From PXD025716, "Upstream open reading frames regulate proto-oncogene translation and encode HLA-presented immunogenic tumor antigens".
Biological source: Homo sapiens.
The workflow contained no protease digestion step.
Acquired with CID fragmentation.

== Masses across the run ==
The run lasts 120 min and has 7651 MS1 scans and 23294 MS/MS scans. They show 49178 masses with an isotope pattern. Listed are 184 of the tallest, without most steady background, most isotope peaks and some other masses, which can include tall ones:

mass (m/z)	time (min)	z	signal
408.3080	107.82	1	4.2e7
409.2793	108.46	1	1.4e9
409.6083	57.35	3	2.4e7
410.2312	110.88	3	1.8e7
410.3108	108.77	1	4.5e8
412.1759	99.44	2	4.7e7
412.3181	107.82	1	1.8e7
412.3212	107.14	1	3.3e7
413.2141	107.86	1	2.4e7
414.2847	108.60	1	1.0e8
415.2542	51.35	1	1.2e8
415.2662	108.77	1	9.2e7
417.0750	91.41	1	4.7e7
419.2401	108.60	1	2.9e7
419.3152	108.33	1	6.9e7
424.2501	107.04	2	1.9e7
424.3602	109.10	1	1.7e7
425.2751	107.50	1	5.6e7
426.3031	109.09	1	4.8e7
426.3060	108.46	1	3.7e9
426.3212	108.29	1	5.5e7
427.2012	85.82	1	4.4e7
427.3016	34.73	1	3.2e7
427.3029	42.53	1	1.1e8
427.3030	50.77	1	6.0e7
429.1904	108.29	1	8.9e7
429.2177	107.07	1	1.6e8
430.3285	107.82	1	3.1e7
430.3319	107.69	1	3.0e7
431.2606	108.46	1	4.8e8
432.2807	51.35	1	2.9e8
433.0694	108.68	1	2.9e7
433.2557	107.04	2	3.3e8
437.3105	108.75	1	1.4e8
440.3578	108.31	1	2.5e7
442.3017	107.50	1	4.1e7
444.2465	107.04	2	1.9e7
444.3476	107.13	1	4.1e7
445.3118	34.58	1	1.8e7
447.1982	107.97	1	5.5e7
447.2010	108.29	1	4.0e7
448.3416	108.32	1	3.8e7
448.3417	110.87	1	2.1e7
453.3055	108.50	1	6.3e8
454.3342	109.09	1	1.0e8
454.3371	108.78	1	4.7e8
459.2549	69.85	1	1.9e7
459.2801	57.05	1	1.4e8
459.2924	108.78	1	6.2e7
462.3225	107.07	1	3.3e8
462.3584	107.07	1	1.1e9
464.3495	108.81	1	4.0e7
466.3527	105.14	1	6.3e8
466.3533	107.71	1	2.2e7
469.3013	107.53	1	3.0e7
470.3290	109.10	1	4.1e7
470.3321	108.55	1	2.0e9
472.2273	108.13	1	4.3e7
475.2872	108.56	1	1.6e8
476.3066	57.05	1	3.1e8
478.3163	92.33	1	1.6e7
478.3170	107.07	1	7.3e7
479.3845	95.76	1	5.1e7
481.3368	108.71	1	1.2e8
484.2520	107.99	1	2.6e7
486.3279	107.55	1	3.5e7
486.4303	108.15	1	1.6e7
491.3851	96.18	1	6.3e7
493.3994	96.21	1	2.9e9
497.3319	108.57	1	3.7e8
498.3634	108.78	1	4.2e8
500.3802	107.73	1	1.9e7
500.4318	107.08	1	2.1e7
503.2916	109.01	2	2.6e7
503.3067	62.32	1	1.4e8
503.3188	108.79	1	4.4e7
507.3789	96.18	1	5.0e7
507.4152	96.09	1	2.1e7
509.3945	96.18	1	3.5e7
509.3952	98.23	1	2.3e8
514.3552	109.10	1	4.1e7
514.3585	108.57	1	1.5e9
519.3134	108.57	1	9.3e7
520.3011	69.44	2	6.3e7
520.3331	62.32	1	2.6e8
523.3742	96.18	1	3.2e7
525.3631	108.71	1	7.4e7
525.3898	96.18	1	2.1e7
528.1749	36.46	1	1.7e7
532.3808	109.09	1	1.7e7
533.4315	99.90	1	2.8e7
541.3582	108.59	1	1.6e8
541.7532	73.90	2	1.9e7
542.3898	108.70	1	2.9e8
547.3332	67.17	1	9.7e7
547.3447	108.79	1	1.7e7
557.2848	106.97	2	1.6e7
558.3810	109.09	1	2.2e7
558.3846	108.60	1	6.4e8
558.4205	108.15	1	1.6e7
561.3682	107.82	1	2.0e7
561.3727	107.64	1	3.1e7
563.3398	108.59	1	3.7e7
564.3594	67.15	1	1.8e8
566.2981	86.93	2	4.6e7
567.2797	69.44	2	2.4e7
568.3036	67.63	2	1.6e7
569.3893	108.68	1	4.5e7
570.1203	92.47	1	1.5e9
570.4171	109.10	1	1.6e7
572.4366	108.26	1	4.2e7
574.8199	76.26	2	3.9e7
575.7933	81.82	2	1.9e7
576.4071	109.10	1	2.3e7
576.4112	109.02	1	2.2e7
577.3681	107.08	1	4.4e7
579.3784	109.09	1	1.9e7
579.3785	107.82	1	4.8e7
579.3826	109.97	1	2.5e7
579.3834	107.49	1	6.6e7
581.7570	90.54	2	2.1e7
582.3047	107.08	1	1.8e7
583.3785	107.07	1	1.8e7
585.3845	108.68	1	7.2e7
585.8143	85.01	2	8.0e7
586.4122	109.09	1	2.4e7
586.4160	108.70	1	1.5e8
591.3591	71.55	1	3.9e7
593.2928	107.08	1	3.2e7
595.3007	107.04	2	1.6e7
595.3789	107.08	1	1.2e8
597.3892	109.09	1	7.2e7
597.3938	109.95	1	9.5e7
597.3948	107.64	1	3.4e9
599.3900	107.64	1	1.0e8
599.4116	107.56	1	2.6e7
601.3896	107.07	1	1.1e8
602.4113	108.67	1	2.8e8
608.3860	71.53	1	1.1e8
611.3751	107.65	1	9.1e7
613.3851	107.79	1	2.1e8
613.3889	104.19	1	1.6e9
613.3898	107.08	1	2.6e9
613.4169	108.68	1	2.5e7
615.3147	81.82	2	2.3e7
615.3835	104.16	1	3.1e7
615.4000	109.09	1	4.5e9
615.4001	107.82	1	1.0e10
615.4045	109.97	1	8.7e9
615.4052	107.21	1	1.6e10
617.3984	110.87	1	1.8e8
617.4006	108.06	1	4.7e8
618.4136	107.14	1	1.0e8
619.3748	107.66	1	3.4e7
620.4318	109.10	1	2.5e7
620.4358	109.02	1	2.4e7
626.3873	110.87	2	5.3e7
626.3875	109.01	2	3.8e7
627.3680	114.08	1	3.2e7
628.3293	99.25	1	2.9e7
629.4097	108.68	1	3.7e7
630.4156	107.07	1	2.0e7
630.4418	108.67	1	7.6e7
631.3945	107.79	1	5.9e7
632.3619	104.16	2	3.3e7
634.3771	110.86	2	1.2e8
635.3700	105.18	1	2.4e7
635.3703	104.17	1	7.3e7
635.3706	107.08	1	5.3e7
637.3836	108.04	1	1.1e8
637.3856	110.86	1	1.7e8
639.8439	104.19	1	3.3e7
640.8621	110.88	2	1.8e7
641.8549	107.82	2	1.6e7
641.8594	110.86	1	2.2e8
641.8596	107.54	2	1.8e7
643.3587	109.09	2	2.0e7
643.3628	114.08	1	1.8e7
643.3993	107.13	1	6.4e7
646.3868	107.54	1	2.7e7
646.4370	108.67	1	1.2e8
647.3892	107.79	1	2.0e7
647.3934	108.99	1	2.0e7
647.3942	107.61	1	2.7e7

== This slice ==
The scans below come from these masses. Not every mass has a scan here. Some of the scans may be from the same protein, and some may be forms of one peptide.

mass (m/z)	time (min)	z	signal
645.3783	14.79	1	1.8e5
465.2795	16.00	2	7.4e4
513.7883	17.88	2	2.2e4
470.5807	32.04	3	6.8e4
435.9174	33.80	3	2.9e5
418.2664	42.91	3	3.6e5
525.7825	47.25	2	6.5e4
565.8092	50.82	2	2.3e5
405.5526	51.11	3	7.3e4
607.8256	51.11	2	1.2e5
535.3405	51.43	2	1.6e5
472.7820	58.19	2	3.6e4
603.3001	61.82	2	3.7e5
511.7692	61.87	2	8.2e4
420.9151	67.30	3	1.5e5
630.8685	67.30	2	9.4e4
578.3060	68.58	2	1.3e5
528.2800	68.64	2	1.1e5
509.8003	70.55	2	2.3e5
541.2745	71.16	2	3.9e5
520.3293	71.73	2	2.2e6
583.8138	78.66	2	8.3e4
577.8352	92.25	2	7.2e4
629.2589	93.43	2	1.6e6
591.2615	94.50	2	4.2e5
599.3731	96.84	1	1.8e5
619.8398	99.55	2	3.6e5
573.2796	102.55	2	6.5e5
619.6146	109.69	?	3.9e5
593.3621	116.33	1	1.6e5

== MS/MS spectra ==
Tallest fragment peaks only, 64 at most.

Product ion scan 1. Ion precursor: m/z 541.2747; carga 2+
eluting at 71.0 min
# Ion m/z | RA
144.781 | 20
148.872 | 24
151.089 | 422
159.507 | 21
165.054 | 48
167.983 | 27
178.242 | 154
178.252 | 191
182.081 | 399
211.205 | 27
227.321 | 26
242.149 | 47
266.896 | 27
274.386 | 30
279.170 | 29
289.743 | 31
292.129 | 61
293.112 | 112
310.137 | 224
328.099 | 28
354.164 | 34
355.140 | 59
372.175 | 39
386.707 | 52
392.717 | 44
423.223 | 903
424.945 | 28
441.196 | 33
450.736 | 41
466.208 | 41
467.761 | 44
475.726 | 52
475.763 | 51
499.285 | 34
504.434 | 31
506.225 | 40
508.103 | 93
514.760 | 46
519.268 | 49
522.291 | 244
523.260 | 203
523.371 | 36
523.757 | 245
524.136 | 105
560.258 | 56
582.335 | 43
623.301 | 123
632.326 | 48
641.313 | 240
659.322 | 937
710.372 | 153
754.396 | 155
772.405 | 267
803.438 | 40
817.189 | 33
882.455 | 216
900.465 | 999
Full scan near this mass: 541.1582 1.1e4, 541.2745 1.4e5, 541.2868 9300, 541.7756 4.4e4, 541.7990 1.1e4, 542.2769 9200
Best hit: EEISTVLQY
Match confidence: confident, 99%
Peak identities: {"y1": 182.081, "y2": 310.137, "y3": 423.223, "y4": 522.291, "y6": 710.372, "b3": 372.175, "b5": 560.258, "b6": 659.322, "b7": 772.405, "b8": 900.465, "y2-18": 292.129, "y2-17": 293.112, "b3-18": 354.164, "b4-18": 441.196, "b6-18": 641.313, "b7-18": 754.396, "b8-18": 882.455, "internal LQ": 242.149}

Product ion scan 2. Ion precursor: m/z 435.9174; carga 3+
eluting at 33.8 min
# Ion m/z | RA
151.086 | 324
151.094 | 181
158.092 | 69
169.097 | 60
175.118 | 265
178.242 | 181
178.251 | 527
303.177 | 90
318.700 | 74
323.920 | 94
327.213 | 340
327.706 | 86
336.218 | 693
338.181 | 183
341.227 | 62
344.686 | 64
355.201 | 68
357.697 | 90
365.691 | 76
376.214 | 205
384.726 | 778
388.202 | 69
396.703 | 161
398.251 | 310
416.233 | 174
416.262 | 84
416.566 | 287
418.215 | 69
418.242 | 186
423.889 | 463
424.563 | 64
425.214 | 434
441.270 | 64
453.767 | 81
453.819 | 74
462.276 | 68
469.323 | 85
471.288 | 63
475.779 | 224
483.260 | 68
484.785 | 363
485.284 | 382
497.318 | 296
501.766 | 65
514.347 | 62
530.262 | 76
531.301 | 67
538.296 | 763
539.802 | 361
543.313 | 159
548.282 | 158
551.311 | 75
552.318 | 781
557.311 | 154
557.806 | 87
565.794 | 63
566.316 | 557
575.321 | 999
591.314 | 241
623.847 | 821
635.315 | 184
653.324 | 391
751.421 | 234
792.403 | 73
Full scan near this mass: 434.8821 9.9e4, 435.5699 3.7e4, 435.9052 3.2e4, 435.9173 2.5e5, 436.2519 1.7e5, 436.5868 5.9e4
Best hit: RALGVRDLSYR
Match confidence: confident, 99%
Peak identities: {"y1": 175.118, "y2": 338.181, "y3": 425.214, "y4": 538.296, "y5": 653.324, "y8(2+)": 483.260, "y9(2+)": 539.802, "y10(2+)": 575.321, "b3": 341.227, "b4": 398.251, "b5": 497.318, "b6(2+)": 327.213, "b7(2+)": 384.726, "b8(2+)": 441.270, "b9(2+)": 484.785, "b10(2+)": 566.316, "y1-17": 158.092, "y5-18": 635.315, "y6-17": 792.403, "y6-17(2+)": 396.703, "b6-17(2+)": 318.700, "b7-17": 751.421, "b7-17(2+)": 376.214, "b9-18(2+)": 475.779, "b10-18(2+)": 557.311, "b10-17(2+)": 557.806, "a5": 469.323, "b9(2+) iso1": 485.284}

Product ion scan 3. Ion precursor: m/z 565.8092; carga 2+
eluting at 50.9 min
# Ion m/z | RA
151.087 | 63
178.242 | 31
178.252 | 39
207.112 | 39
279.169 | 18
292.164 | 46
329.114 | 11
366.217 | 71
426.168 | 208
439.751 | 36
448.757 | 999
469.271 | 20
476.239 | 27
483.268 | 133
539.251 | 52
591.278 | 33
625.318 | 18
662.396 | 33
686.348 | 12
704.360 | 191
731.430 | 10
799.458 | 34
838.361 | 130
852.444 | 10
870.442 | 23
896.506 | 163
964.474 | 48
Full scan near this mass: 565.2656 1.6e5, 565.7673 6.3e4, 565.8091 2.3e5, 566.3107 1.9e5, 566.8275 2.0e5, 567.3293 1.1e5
Best hit: AYPHRLNLF
Match confidence: confident, 99%
Peak identities: {"y2": 279.169, "y5": 662.396, "y6": 799.458, "y7": 896.506, "y7(2+)": 448.757, "b5": 625.318, "b7": 852.444, "b8(2+)": 483.268, "a2": 207.112, "internal PHRLNL": 731.430}
Apparently also in the isolation window: KYPSDLPYM[Oxidation], charge 2, m/z 565.27; its peaks: b2 292.164, y2 329.114, y3 426.168, y4 539.251, b5 591.278, b6 704.360, y7 838.361, b8 964.474

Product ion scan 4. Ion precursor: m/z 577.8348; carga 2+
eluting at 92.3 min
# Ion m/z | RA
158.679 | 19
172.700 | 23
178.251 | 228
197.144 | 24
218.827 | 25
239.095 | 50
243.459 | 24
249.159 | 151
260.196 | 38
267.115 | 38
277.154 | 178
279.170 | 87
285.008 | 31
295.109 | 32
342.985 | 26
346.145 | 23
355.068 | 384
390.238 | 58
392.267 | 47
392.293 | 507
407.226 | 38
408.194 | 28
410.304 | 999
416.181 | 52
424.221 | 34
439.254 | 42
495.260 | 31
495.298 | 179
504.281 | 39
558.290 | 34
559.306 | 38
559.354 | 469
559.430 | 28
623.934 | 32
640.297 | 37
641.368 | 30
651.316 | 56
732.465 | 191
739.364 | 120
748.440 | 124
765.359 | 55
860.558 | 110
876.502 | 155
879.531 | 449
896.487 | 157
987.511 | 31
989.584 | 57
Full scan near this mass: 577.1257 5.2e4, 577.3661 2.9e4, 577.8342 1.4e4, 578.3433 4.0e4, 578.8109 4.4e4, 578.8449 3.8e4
Best hit: MYLKLVQLF
Match confidence: confident, 99%
Peak identities: {"y2": 279.170, "y3": 407.226, "y7": 860.558, "b2": 295.109, "b3": 408.194, "b6": 748.440, "b7": 876.502, "b8": 989.584, "b8(2+)": 495.298, "a2": 267.115}
Apparently also in the isolation window: IYFPYVLKI, charge 2, m/z 578.34; its peaks: y2 260.196, b2 277.154, b3 424.221, y6 732.465, y7 879.531, b7 896.487

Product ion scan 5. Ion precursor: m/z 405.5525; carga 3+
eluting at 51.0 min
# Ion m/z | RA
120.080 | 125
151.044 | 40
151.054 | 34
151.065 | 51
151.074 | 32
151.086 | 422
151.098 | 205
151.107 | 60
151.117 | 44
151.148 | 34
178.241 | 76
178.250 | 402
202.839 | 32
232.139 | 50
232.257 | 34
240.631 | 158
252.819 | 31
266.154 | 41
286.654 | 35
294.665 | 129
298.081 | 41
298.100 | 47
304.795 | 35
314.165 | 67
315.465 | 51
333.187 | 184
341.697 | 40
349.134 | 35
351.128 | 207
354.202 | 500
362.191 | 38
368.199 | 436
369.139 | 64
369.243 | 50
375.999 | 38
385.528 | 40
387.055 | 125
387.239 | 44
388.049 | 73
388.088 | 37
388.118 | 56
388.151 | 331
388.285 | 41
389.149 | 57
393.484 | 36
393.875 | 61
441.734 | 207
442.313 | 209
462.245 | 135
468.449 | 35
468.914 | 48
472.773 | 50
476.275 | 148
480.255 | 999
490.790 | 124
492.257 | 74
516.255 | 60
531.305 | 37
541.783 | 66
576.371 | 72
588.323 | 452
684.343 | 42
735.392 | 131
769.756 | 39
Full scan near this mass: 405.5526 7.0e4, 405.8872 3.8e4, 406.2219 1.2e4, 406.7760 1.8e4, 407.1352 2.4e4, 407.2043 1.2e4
Best hit: RVFQGFFTGR
Match confidence: confident, 99%
Peak identities: {"y2": 232.139, "y3": 333.187, "y4": 480.255, "y4(2+)": 240.631, "y5(2+)": 314.165, "y6": 684.343, "b4": 531.305, "b4(2+)": 266.154, "b5": 588.323, "b5(2+)": 294.665, "b6": 735.392, "b6(2+)": 368.199, "b7(2+)": 441.734, "b8(2+)": 492.257, "y4-18": 462.245, "b2-17(2+)": 120.080}

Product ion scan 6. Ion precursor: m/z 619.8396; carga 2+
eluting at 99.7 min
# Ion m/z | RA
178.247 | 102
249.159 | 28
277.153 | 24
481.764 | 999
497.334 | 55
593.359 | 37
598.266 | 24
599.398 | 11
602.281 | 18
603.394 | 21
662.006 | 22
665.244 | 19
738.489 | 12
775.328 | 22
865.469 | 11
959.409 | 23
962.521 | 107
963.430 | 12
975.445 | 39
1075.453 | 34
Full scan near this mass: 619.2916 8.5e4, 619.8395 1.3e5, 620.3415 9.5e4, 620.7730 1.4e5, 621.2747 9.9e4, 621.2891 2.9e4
Best hit: YLPPLFWRF
Match confidence: fairly confident, 90%
Peak identities: {"y6": 865.469, "y7": 962.521, "y7(2+)": 481.764, "b2": 277.153, "a2": 249.159}

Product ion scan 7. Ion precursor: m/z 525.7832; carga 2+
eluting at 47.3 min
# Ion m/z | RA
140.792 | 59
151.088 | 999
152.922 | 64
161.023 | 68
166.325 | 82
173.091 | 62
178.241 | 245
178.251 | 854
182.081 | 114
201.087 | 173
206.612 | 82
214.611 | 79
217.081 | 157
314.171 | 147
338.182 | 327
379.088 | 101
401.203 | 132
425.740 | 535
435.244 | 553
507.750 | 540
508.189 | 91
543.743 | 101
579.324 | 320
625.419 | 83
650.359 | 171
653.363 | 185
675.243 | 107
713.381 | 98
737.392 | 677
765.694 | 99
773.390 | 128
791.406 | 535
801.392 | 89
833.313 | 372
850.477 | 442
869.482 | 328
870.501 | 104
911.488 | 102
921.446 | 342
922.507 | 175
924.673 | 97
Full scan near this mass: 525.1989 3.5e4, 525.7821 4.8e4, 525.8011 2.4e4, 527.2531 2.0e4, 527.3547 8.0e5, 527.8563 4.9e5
Best hit: AELSAQIRY
Match confidence: confident, 99%
Peak identities: {"y1": 182.081, "y2": 338.182, "y4": 579.324, "y5": 650.359, "y6": 737.392, "y7": 850.477, "y7(2+)": 425.740, "b2": 201.087, "b3": 314.171, "b4": 401.203, "b7": 713.381, "b8": 869.482, "b8(2+)": 435.244, "a2": 173.091}

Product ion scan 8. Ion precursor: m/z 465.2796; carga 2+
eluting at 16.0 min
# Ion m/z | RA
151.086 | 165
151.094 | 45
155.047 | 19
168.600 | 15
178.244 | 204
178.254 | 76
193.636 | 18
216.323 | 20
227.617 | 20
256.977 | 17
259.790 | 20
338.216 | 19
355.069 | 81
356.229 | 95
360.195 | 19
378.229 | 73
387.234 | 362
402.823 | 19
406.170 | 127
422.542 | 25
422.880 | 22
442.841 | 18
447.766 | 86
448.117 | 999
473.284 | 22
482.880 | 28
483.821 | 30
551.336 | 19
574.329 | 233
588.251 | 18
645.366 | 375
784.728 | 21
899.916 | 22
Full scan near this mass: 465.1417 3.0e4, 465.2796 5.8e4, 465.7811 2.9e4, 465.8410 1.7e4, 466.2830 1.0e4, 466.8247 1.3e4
Best hit: GVKATLNAR
Match confidence: confident, 99%
Peak identities: {"y3": 360.195, "y4": 473.284, "y5": 574.329, "y6": 645.366, "y7(2+)": 387.234, "b4": 356.229, "b4-18": 338.216}

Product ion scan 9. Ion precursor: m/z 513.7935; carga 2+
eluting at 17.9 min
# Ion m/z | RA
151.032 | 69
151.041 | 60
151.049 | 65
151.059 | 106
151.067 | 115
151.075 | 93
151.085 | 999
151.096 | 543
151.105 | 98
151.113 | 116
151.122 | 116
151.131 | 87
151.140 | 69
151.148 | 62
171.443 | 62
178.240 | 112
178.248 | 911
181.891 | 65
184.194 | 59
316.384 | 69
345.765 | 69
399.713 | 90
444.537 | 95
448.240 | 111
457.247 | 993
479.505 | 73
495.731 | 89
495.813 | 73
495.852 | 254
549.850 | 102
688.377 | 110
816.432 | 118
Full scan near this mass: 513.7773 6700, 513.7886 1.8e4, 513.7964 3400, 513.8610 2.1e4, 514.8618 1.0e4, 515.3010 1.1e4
Best hit: none found

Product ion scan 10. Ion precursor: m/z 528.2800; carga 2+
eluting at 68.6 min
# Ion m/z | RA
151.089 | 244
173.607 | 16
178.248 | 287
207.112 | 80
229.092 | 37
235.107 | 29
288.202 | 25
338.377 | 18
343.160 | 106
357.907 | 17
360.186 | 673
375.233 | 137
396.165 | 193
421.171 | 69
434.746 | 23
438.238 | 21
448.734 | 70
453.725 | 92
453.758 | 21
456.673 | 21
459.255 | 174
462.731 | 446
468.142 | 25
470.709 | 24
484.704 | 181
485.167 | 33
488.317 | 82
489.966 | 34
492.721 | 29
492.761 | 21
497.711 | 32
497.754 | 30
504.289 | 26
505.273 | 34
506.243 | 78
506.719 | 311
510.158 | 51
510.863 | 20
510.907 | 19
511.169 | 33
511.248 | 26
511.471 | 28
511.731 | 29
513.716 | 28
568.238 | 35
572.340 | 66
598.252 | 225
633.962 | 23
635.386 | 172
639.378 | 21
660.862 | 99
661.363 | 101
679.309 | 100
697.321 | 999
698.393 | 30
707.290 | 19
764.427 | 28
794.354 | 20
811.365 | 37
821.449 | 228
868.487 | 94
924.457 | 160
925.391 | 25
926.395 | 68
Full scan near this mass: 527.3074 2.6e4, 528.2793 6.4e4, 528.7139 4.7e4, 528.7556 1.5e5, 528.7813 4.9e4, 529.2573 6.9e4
Best hit: AYGEFLSRL
Match confidence: confident, 99%
Peak identities: {"y2": 288.202, "y3": 375.233, "y4": 488.317, "y5": 635.386, "y6": 764.427, "y7": 821.449, "y8(2+)": 492.761, "b2": 235.107, "b4": 421.171, "b5": 568.238, "b8": 924.457, "b8(2+)": 462.731, "b8-18(2+)": 453.725, "a2": 207.112, "internal FLSR": 504.289}
Apparently also in the isolation window: SYSM[Oxidation]IVNNL, charge 2, m/z 528.76; its peaks: y3 360.186, y4 459.255, b4 485.167, y5 572.340, b5 598.252, b6 697.321, b7 811.365

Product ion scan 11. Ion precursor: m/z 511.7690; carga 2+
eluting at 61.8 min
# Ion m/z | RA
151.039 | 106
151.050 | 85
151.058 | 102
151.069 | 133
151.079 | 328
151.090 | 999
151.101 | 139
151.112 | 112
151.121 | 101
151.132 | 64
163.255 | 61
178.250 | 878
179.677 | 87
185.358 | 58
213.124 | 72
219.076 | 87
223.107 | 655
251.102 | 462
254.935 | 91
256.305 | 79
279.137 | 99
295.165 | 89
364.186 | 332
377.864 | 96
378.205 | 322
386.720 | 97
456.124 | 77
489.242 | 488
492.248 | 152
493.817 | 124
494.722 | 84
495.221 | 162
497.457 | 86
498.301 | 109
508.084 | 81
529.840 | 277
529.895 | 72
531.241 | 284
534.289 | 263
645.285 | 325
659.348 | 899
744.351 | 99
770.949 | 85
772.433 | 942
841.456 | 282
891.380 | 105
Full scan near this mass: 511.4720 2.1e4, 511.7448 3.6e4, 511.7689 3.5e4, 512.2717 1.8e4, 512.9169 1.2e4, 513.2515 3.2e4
Best hit: SYIGLGHIY
Match confidence: confident, 99%
Peak identities: {"y2": 295.165, "y4": 489.242, "y6": 659.348, "y7": 772.433, "y7(2+)": 386.720, "b2": 251.102, "b3": 364.186, "b5": 534.289, "b8": 841.456, "a2": 223.107}

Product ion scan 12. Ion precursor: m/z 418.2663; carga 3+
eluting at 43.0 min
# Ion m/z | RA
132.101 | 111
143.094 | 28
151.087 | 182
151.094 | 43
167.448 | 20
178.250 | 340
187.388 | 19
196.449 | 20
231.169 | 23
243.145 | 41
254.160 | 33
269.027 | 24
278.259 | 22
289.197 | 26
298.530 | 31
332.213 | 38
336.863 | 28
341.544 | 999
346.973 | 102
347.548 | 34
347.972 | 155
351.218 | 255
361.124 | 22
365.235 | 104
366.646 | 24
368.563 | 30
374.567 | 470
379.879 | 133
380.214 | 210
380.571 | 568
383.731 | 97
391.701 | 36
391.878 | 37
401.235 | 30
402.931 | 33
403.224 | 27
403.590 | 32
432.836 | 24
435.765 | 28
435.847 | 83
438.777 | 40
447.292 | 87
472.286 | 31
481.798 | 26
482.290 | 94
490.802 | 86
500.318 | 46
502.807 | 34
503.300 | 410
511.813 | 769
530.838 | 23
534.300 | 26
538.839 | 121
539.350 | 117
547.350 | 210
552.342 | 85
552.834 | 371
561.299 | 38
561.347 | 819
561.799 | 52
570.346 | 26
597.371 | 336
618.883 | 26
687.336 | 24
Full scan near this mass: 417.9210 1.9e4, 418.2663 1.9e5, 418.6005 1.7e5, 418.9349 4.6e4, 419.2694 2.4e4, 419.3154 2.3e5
Best hit: RPRRTILEVL
Match confidence: fairly confident, 90%
Peak identities: {"y1": 132.101, "y2": 231.169, "y8(2+)": 500.318, "b2": 254.160, "b7(2+)": 447.292, "b8(2+)": 511.813, "b9(2+)": 561.347, "b7-17(2+)": 438.777, "b8-18(2+)": 502.807, "b8-17(2+)": 503.300, "b9-18(2+)": 552.342, "b9-17(2+)": 552.834}

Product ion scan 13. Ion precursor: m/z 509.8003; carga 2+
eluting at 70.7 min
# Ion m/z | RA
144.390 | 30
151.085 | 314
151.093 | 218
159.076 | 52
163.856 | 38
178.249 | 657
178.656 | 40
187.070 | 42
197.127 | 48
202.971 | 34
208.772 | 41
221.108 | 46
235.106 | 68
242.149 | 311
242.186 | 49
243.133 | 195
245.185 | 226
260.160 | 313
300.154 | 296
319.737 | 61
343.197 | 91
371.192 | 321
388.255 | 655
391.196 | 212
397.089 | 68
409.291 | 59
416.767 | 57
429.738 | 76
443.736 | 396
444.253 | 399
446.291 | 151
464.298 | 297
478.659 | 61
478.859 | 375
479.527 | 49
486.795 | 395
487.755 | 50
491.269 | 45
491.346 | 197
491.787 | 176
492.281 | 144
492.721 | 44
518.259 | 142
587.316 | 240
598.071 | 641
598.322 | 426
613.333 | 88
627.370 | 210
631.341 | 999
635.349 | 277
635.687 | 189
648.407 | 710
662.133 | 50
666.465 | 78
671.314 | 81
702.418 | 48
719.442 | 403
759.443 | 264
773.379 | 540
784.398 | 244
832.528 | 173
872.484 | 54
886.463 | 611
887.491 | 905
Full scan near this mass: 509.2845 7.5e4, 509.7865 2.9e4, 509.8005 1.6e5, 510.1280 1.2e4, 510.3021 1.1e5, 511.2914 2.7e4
Best hit: GELAFIKQL
Match confidence: confident, 99%
Peak identities: {"y2": 260.160, "y3": 388.255, "y5": 648.407, "y6": 719.442, "y7": 832.528, "y7(2+)": 416.767, "b2": 187.070, "b3": 300.154, "b4": 371.192, "b5": 518.259, "b6": 631.341, "b7": 759.443, "b8": 887.491, "b8(2+)": 444.253, "y2-18": 242.149, "y2-17": 243.133, "y6-17": 702.418, "b6-18": 613.333, "a2": 159.076, "a4": 343.197, "internal IK": 242.186}
Apparently also in the isolation window: KFDPVGEIL, charge 2, m/z 509.28; its peaks: y2 245.185, b3 391.196, b5 587.316, y6 627.370, b7 773.379, b8 886.463

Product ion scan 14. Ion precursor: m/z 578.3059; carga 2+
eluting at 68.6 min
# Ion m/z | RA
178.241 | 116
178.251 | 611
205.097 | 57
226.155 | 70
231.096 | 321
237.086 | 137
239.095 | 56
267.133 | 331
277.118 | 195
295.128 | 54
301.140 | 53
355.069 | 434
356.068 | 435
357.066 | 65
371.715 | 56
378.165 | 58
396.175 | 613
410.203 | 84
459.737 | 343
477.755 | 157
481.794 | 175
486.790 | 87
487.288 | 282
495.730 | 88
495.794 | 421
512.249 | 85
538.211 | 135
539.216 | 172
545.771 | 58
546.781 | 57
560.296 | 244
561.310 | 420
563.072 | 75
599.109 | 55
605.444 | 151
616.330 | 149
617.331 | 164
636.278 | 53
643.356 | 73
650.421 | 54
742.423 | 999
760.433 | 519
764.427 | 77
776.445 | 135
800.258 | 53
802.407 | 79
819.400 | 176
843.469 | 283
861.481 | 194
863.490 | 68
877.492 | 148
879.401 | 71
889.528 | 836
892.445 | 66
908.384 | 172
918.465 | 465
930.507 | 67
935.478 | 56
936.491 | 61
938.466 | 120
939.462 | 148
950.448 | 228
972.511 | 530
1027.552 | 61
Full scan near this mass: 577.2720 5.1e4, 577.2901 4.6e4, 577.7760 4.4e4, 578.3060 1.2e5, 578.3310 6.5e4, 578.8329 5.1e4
Best hit: EYVRLVTEF
Match confidence: confident, 99%
Peak identities: {"y2": 295.128, "y3": 396.175, "y6": 764.427, "y7": 863.490, "b6": 760.433, "b7": 861.481, "y2-18": 277.118, "y3-18": 378.165, "b5-18": 643.356, "b6-18": 742.423, "b6-18(2+)": 371.715, "b7-18": 843.469, "b8-18": 972.511}
Apparently also in the isolation window: KPKGFAFITF, charge 2, m/z 578.33; its peaks: b2 226.155, y2 267.133, b7 776.445, y7 802.407, b8 889.528, y8 930.507, y9 1027.552

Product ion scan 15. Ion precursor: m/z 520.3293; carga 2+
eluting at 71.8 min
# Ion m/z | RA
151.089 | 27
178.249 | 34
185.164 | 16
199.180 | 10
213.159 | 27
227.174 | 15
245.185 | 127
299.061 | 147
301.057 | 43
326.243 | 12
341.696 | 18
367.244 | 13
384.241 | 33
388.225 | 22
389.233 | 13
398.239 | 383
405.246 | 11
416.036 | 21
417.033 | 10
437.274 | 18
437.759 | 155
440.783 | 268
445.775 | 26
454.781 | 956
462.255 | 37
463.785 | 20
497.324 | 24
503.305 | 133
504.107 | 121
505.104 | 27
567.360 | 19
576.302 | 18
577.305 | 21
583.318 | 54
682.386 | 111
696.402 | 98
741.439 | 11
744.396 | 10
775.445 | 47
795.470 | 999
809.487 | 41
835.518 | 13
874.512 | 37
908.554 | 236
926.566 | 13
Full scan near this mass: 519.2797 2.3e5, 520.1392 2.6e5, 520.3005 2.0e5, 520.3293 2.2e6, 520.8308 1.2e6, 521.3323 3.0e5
Best hit: IPRSLEVIL
Match confidence: confident, 99%
Peak identities: {"y2": 245.185, "y8": 926.566, "y8(2+)": 463.785, "b3": 367.244, "b5": 567.360, "b6": 696.402, "b7": 795.470, "b7(2+)": 398.239, "b8": 908.554, "b8(2+)": 454.781, "y2-18": 227.174, "y3-18": 326.243, "b7-18(2+)": 389.233, "b8-18(2+)": 445.775, "internal VI-28": 185.164, "internal VI": 213.159, "internal PRSLE": 583.318, "internal PRSLEV": 682.386}

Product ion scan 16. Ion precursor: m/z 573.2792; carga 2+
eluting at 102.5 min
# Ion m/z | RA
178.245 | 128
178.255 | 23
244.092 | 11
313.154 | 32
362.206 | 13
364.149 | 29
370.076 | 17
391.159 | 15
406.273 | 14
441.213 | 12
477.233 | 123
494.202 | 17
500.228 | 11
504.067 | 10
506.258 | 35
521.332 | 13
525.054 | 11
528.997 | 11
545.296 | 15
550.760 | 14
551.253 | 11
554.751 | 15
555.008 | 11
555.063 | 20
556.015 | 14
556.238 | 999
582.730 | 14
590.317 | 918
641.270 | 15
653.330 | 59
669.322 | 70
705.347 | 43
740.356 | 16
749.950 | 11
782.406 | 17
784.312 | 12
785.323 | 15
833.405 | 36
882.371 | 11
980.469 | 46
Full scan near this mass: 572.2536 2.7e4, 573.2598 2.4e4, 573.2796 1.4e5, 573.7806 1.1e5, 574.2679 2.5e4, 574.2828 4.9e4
Best hit: AYEIIDQFF
Match confidence: confident, 99%
Peak identities: {"y2": 313.154, "y3": 441.213, "y4": 556.238, "y5": 669.322, "y6": 782.406, "b3": 364.149, "b4": 477.233, "b5": 590.317, "b6": 705.347, "b7": 833.405, "b8": 980.469, "internal DQ": 244.092, "internal DQF": 391.159}

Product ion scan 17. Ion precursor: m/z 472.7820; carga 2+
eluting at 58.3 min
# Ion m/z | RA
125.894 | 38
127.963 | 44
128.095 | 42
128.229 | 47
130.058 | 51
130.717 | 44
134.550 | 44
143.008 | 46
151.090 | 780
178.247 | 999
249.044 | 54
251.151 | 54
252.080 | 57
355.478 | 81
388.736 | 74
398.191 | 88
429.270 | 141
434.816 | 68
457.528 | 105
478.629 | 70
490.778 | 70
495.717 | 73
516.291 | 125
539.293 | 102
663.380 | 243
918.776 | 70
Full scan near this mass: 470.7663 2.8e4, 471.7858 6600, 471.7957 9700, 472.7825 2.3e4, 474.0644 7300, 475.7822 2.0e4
Best hit: APLPHPSLL
Match confidence: leaning, 80%
Peak identities: {"y4": 429.270, "y6": 663.380, "y7(2+)": 388.736, "b5": 516.291}

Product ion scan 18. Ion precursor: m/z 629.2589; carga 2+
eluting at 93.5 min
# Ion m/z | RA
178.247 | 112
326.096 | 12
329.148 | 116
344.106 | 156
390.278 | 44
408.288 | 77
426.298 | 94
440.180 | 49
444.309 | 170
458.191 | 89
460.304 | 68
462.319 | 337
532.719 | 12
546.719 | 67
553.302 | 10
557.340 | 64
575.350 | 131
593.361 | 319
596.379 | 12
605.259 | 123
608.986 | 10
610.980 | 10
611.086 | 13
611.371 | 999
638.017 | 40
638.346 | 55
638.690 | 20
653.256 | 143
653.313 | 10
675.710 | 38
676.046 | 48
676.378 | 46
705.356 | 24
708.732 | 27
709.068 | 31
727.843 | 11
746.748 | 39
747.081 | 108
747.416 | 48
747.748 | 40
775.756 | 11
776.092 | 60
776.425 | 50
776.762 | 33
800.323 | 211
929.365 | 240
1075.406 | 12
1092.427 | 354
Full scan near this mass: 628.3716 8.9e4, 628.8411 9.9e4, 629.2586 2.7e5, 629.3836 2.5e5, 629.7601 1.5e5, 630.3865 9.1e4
Best hit: PYNDYFEYF
Match confidence: confident, 99%
Peak identities: {"y2": 329.148, "y3": 458.191, "y4": 605.259, "b5": 653.256, "b6": 800.323, "b7": 929.365, "b8": 1092.427, "y3-18": 440.180, "b8-17": 1075.406}

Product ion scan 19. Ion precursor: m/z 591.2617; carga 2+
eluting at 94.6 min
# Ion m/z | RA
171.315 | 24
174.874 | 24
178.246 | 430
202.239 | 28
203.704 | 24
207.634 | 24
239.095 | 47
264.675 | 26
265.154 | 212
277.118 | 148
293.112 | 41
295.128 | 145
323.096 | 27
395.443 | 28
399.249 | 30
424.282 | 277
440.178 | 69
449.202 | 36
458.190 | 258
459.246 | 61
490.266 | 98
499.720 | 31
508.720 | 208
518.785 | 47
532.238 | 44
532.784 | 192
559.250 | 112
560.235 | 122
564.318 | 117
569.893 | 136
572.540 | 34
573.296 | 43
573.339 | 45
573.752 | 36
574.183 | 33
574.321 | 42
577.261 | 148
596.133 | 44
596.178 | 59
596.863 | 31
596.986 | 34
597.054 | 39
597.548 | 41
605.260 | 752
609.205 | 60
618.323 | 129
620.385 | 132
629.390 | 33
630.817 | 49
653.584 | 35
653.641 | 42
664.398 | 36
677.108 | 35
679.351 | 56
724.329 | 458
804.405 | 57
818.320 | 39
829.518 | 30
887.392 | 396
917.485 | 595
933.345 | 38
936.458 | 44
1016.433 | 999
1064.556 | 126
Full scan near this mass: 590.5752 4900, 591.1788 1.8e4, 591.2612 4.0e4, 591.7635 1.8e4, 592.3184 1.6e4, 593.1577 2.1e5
Best hit: QYDGIFYEF
Match confidence: confident, 99%
Peak identities: {"y2": 295.128, "y3": 458.190, "y4": 605.260, "b5": 577.261, "b6": 724.329, "b7": 887.392, "b8": 1016.433, "y2-18": 277.118, "y3-18": 440.178, "b5-18": 559.250, "b5-17": 560.235, "internal YE": 293.112, "internal YDGI": 449.202}

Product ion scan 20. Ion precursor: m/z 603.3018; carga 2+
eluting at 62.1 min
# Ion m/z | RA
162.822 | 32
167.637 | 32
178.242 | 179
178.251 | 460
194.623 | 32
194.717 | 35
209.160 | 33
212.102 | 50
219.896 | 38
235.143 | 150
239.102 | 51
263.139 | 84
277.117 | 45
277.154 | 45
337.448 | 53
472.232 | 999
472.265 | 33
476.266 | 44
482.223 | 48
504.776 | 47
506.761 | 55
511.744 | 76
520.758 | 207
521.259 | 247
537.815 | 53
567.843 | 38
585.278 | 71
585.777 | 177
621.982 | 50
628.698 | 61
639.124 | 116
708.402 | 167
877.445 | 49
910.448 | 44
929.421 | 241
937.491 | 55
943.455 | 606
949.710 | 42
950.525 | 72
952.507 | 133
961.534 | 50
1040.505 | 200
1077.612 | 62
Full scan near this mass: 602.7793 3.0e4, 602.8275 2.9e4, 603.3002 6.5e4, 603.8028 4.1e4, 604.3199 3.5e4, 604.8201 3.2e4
Best hit: unknown

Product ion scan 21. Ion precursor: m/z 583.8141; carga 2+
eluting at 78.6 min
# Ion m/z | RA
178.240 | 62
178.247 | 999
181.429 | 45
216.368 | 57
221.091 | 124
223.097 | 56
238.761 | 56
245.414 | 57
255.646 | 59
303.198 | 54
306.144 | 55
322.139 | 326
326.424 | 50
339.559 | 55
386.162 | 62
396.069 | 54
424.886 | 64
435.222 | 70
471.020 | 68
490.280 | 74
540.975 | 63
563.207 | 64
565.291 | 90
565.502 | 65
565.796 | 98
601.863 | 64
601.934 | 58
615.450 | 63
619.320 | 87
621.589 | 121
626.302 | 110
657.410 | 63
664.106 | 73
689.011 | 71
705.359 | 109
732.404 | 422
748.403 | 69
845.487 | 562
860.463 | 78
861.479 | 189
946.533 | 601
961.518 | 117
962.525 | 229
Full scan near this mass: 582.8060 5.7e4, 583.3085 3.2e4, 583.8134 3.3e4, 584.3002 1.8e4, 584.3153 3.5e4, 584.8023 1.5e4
Best hit: GYTLQGKWIT
Match confidence: fairly confident, 85%
Peak identities: {"y6": 732.404, "y7": 845.487, "y8": 946.533, "b2": 221.091, "b3": 322.139, "b4": 435.222, "b7": 748.403}

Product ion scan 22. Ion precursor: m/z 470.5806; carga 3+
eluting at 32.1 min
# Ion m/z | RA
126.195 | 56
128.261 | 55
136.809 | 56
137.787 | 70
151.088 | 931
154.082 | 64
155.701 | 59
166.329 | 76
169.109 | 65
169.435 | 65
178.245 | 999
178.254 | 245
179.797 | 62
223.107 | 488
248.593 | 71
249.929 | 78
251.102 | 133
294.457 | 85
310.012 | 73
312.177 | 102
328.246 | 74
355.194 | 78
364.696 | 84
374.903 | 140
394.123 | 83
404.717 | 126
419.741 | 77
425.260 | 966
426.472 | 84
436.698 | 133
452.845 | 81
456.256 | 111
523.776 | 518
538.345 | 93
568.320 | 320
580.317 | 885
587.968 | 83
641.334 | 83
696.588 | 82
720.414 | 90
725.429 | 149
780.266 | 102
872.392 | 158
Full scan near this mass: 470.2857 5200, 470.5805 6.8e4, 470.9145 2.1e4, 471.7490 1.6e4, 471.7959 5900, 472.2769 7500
Best hit: SYLHENQIIHR
Match confidence: confident, 99%
Peak identities: {"y2": 312.177, "y3": 425.260, "y4": 538.345, "y8(2+)": 523.776, "y9(2+)": 580.317, "b2": 251.102, "b7": 872.392, "b7(2+)": 436.698, "a2": 223.107}

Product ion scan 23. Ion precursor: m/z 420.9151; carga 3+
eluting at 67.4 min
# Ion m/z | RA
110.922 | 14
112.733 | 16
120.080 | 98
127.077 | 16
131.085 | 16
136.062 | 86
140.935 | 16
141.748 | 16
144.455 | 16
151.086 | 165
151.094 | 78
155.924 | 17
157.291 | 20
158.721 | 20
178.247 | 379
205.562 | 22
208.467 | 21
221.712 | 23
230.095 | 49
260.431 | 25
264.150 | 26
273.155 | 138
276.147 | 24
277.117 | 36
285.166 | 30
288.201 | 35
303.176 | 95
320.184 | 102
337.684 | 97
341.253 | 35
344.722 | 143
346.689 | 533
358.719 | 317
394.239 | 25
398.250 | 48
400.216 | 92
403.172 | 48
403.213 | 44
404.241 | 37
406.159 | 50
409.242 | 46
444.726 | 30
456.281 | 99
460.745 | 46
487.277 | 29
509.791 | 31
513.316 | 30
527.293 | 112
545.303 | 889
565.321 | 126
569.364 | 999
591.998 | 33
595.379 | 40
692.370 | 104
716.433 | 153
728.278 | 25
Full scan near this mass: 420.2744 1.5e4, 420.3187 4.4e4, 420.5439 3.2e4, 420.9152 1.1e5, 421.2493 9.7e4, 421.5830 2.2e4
Best hit: KVLDIFEQRL
Match confidence: confident, 99%
Peak identities: {"y2": 288.201, "y4": 545.303, "y4(2+)": 273.155, "y5": 692.370, "y5(2+)": 346.689, "y7(2+)": 460.745, "b3": 341.253, "b4": 456.281, "b5": 569.364, "b6": 716.433, "b6(2+)": 358.719, "b9(2+)": 565.321, "y3-18": 398.250, "y4-18": 527.293, "y4-18(2+)": 264.150, "y5-18(2+)": 337.684, "internal FE": 277.117, "internal QR": 285.166, "Imm-F": 120.080}

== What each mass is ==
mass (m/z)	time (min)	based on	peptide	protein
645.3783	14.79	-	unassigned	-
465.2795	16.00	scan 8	GVKATLNAR	MCM6
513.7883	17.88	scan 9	unassigned	-
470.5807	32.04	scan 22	SYLHENQIIHR	MAP3K1
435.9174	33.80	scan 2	RALGVRDLSYR	MCM6
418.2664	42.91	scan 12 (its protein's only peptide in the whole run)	RPRRTILEVL	NDOR1 (rests on one peptide)
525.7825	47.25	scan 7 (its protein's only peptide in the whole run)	AELSAQIRY	MED11 (rests on one peptide)
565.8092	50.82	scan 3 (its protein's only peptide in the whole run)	AYPHRLNLF	RPRD2 (rests on one peptide)
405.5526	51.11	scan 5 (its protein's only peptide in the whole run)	RVFQGFFTGR	KIF20A (rests on one peptide)
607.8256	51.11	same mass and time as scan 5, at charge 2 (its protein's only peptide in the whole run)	RVFQGFFTGR	KIF20A (rests on one peptide)
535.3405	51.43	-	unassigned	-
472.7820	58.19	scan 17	APLPHPSLL (uncertain)	NYNRIN, if the peptide is right
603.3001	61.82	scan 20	unassigned	-
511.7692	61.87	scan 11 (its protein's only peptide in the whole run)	SYIGLGHIY	CLCN6 (rests on one peptide)
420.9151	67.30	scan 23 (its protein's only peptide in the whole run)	KVLDIFEQRL	ARHGEF40 (rests on one peptide)
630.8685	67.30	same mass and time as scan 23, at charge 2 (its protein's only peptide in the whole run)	KVLDIFEQRL	ARHGEF40 (rests on one peptide)
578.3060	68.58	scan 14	EYVRLVTEF	NOB1
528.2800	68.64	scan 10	AYGEFLSRL	GAPVD1
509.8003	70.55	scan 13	GELAFIKQL	MAST4
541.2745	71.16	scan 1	EEISTVLQY	NUP205
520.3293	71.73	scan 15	IPRSLEVIL	MCM6
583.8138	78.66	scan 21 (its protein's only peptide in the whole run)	GYTLQGKWIT	NXPE1 (rests on one peptide)
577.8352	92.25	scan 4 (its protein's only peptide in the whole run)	MYLKLVQLF	FANCA (rests on one peptide)
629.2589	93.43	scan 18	PYNDYFEYF	HDAC1 (or a close relative)
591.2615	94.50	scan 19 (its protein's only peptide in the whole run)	QYDGIFYEF	NIPSNAP3A (rests on one peptide)
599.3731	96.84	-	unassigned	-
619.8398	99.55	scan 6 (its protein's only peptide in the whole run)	YLPPLFWRF	PANX1 (rests on one peptide)
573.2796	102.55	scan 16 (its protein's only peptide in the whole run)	AYEIIDQFF	KPNA4 (rests on one peptide)
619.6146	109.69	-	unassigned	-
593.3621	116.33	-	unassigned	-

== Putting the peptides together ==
- Scans 2, 8 and 15: 3 peptides of DNA replication licensing factor MCM6 (MCM6, Q14566). These scans cover residues 220-228, 285-295 and 488-496 of its 821 residues.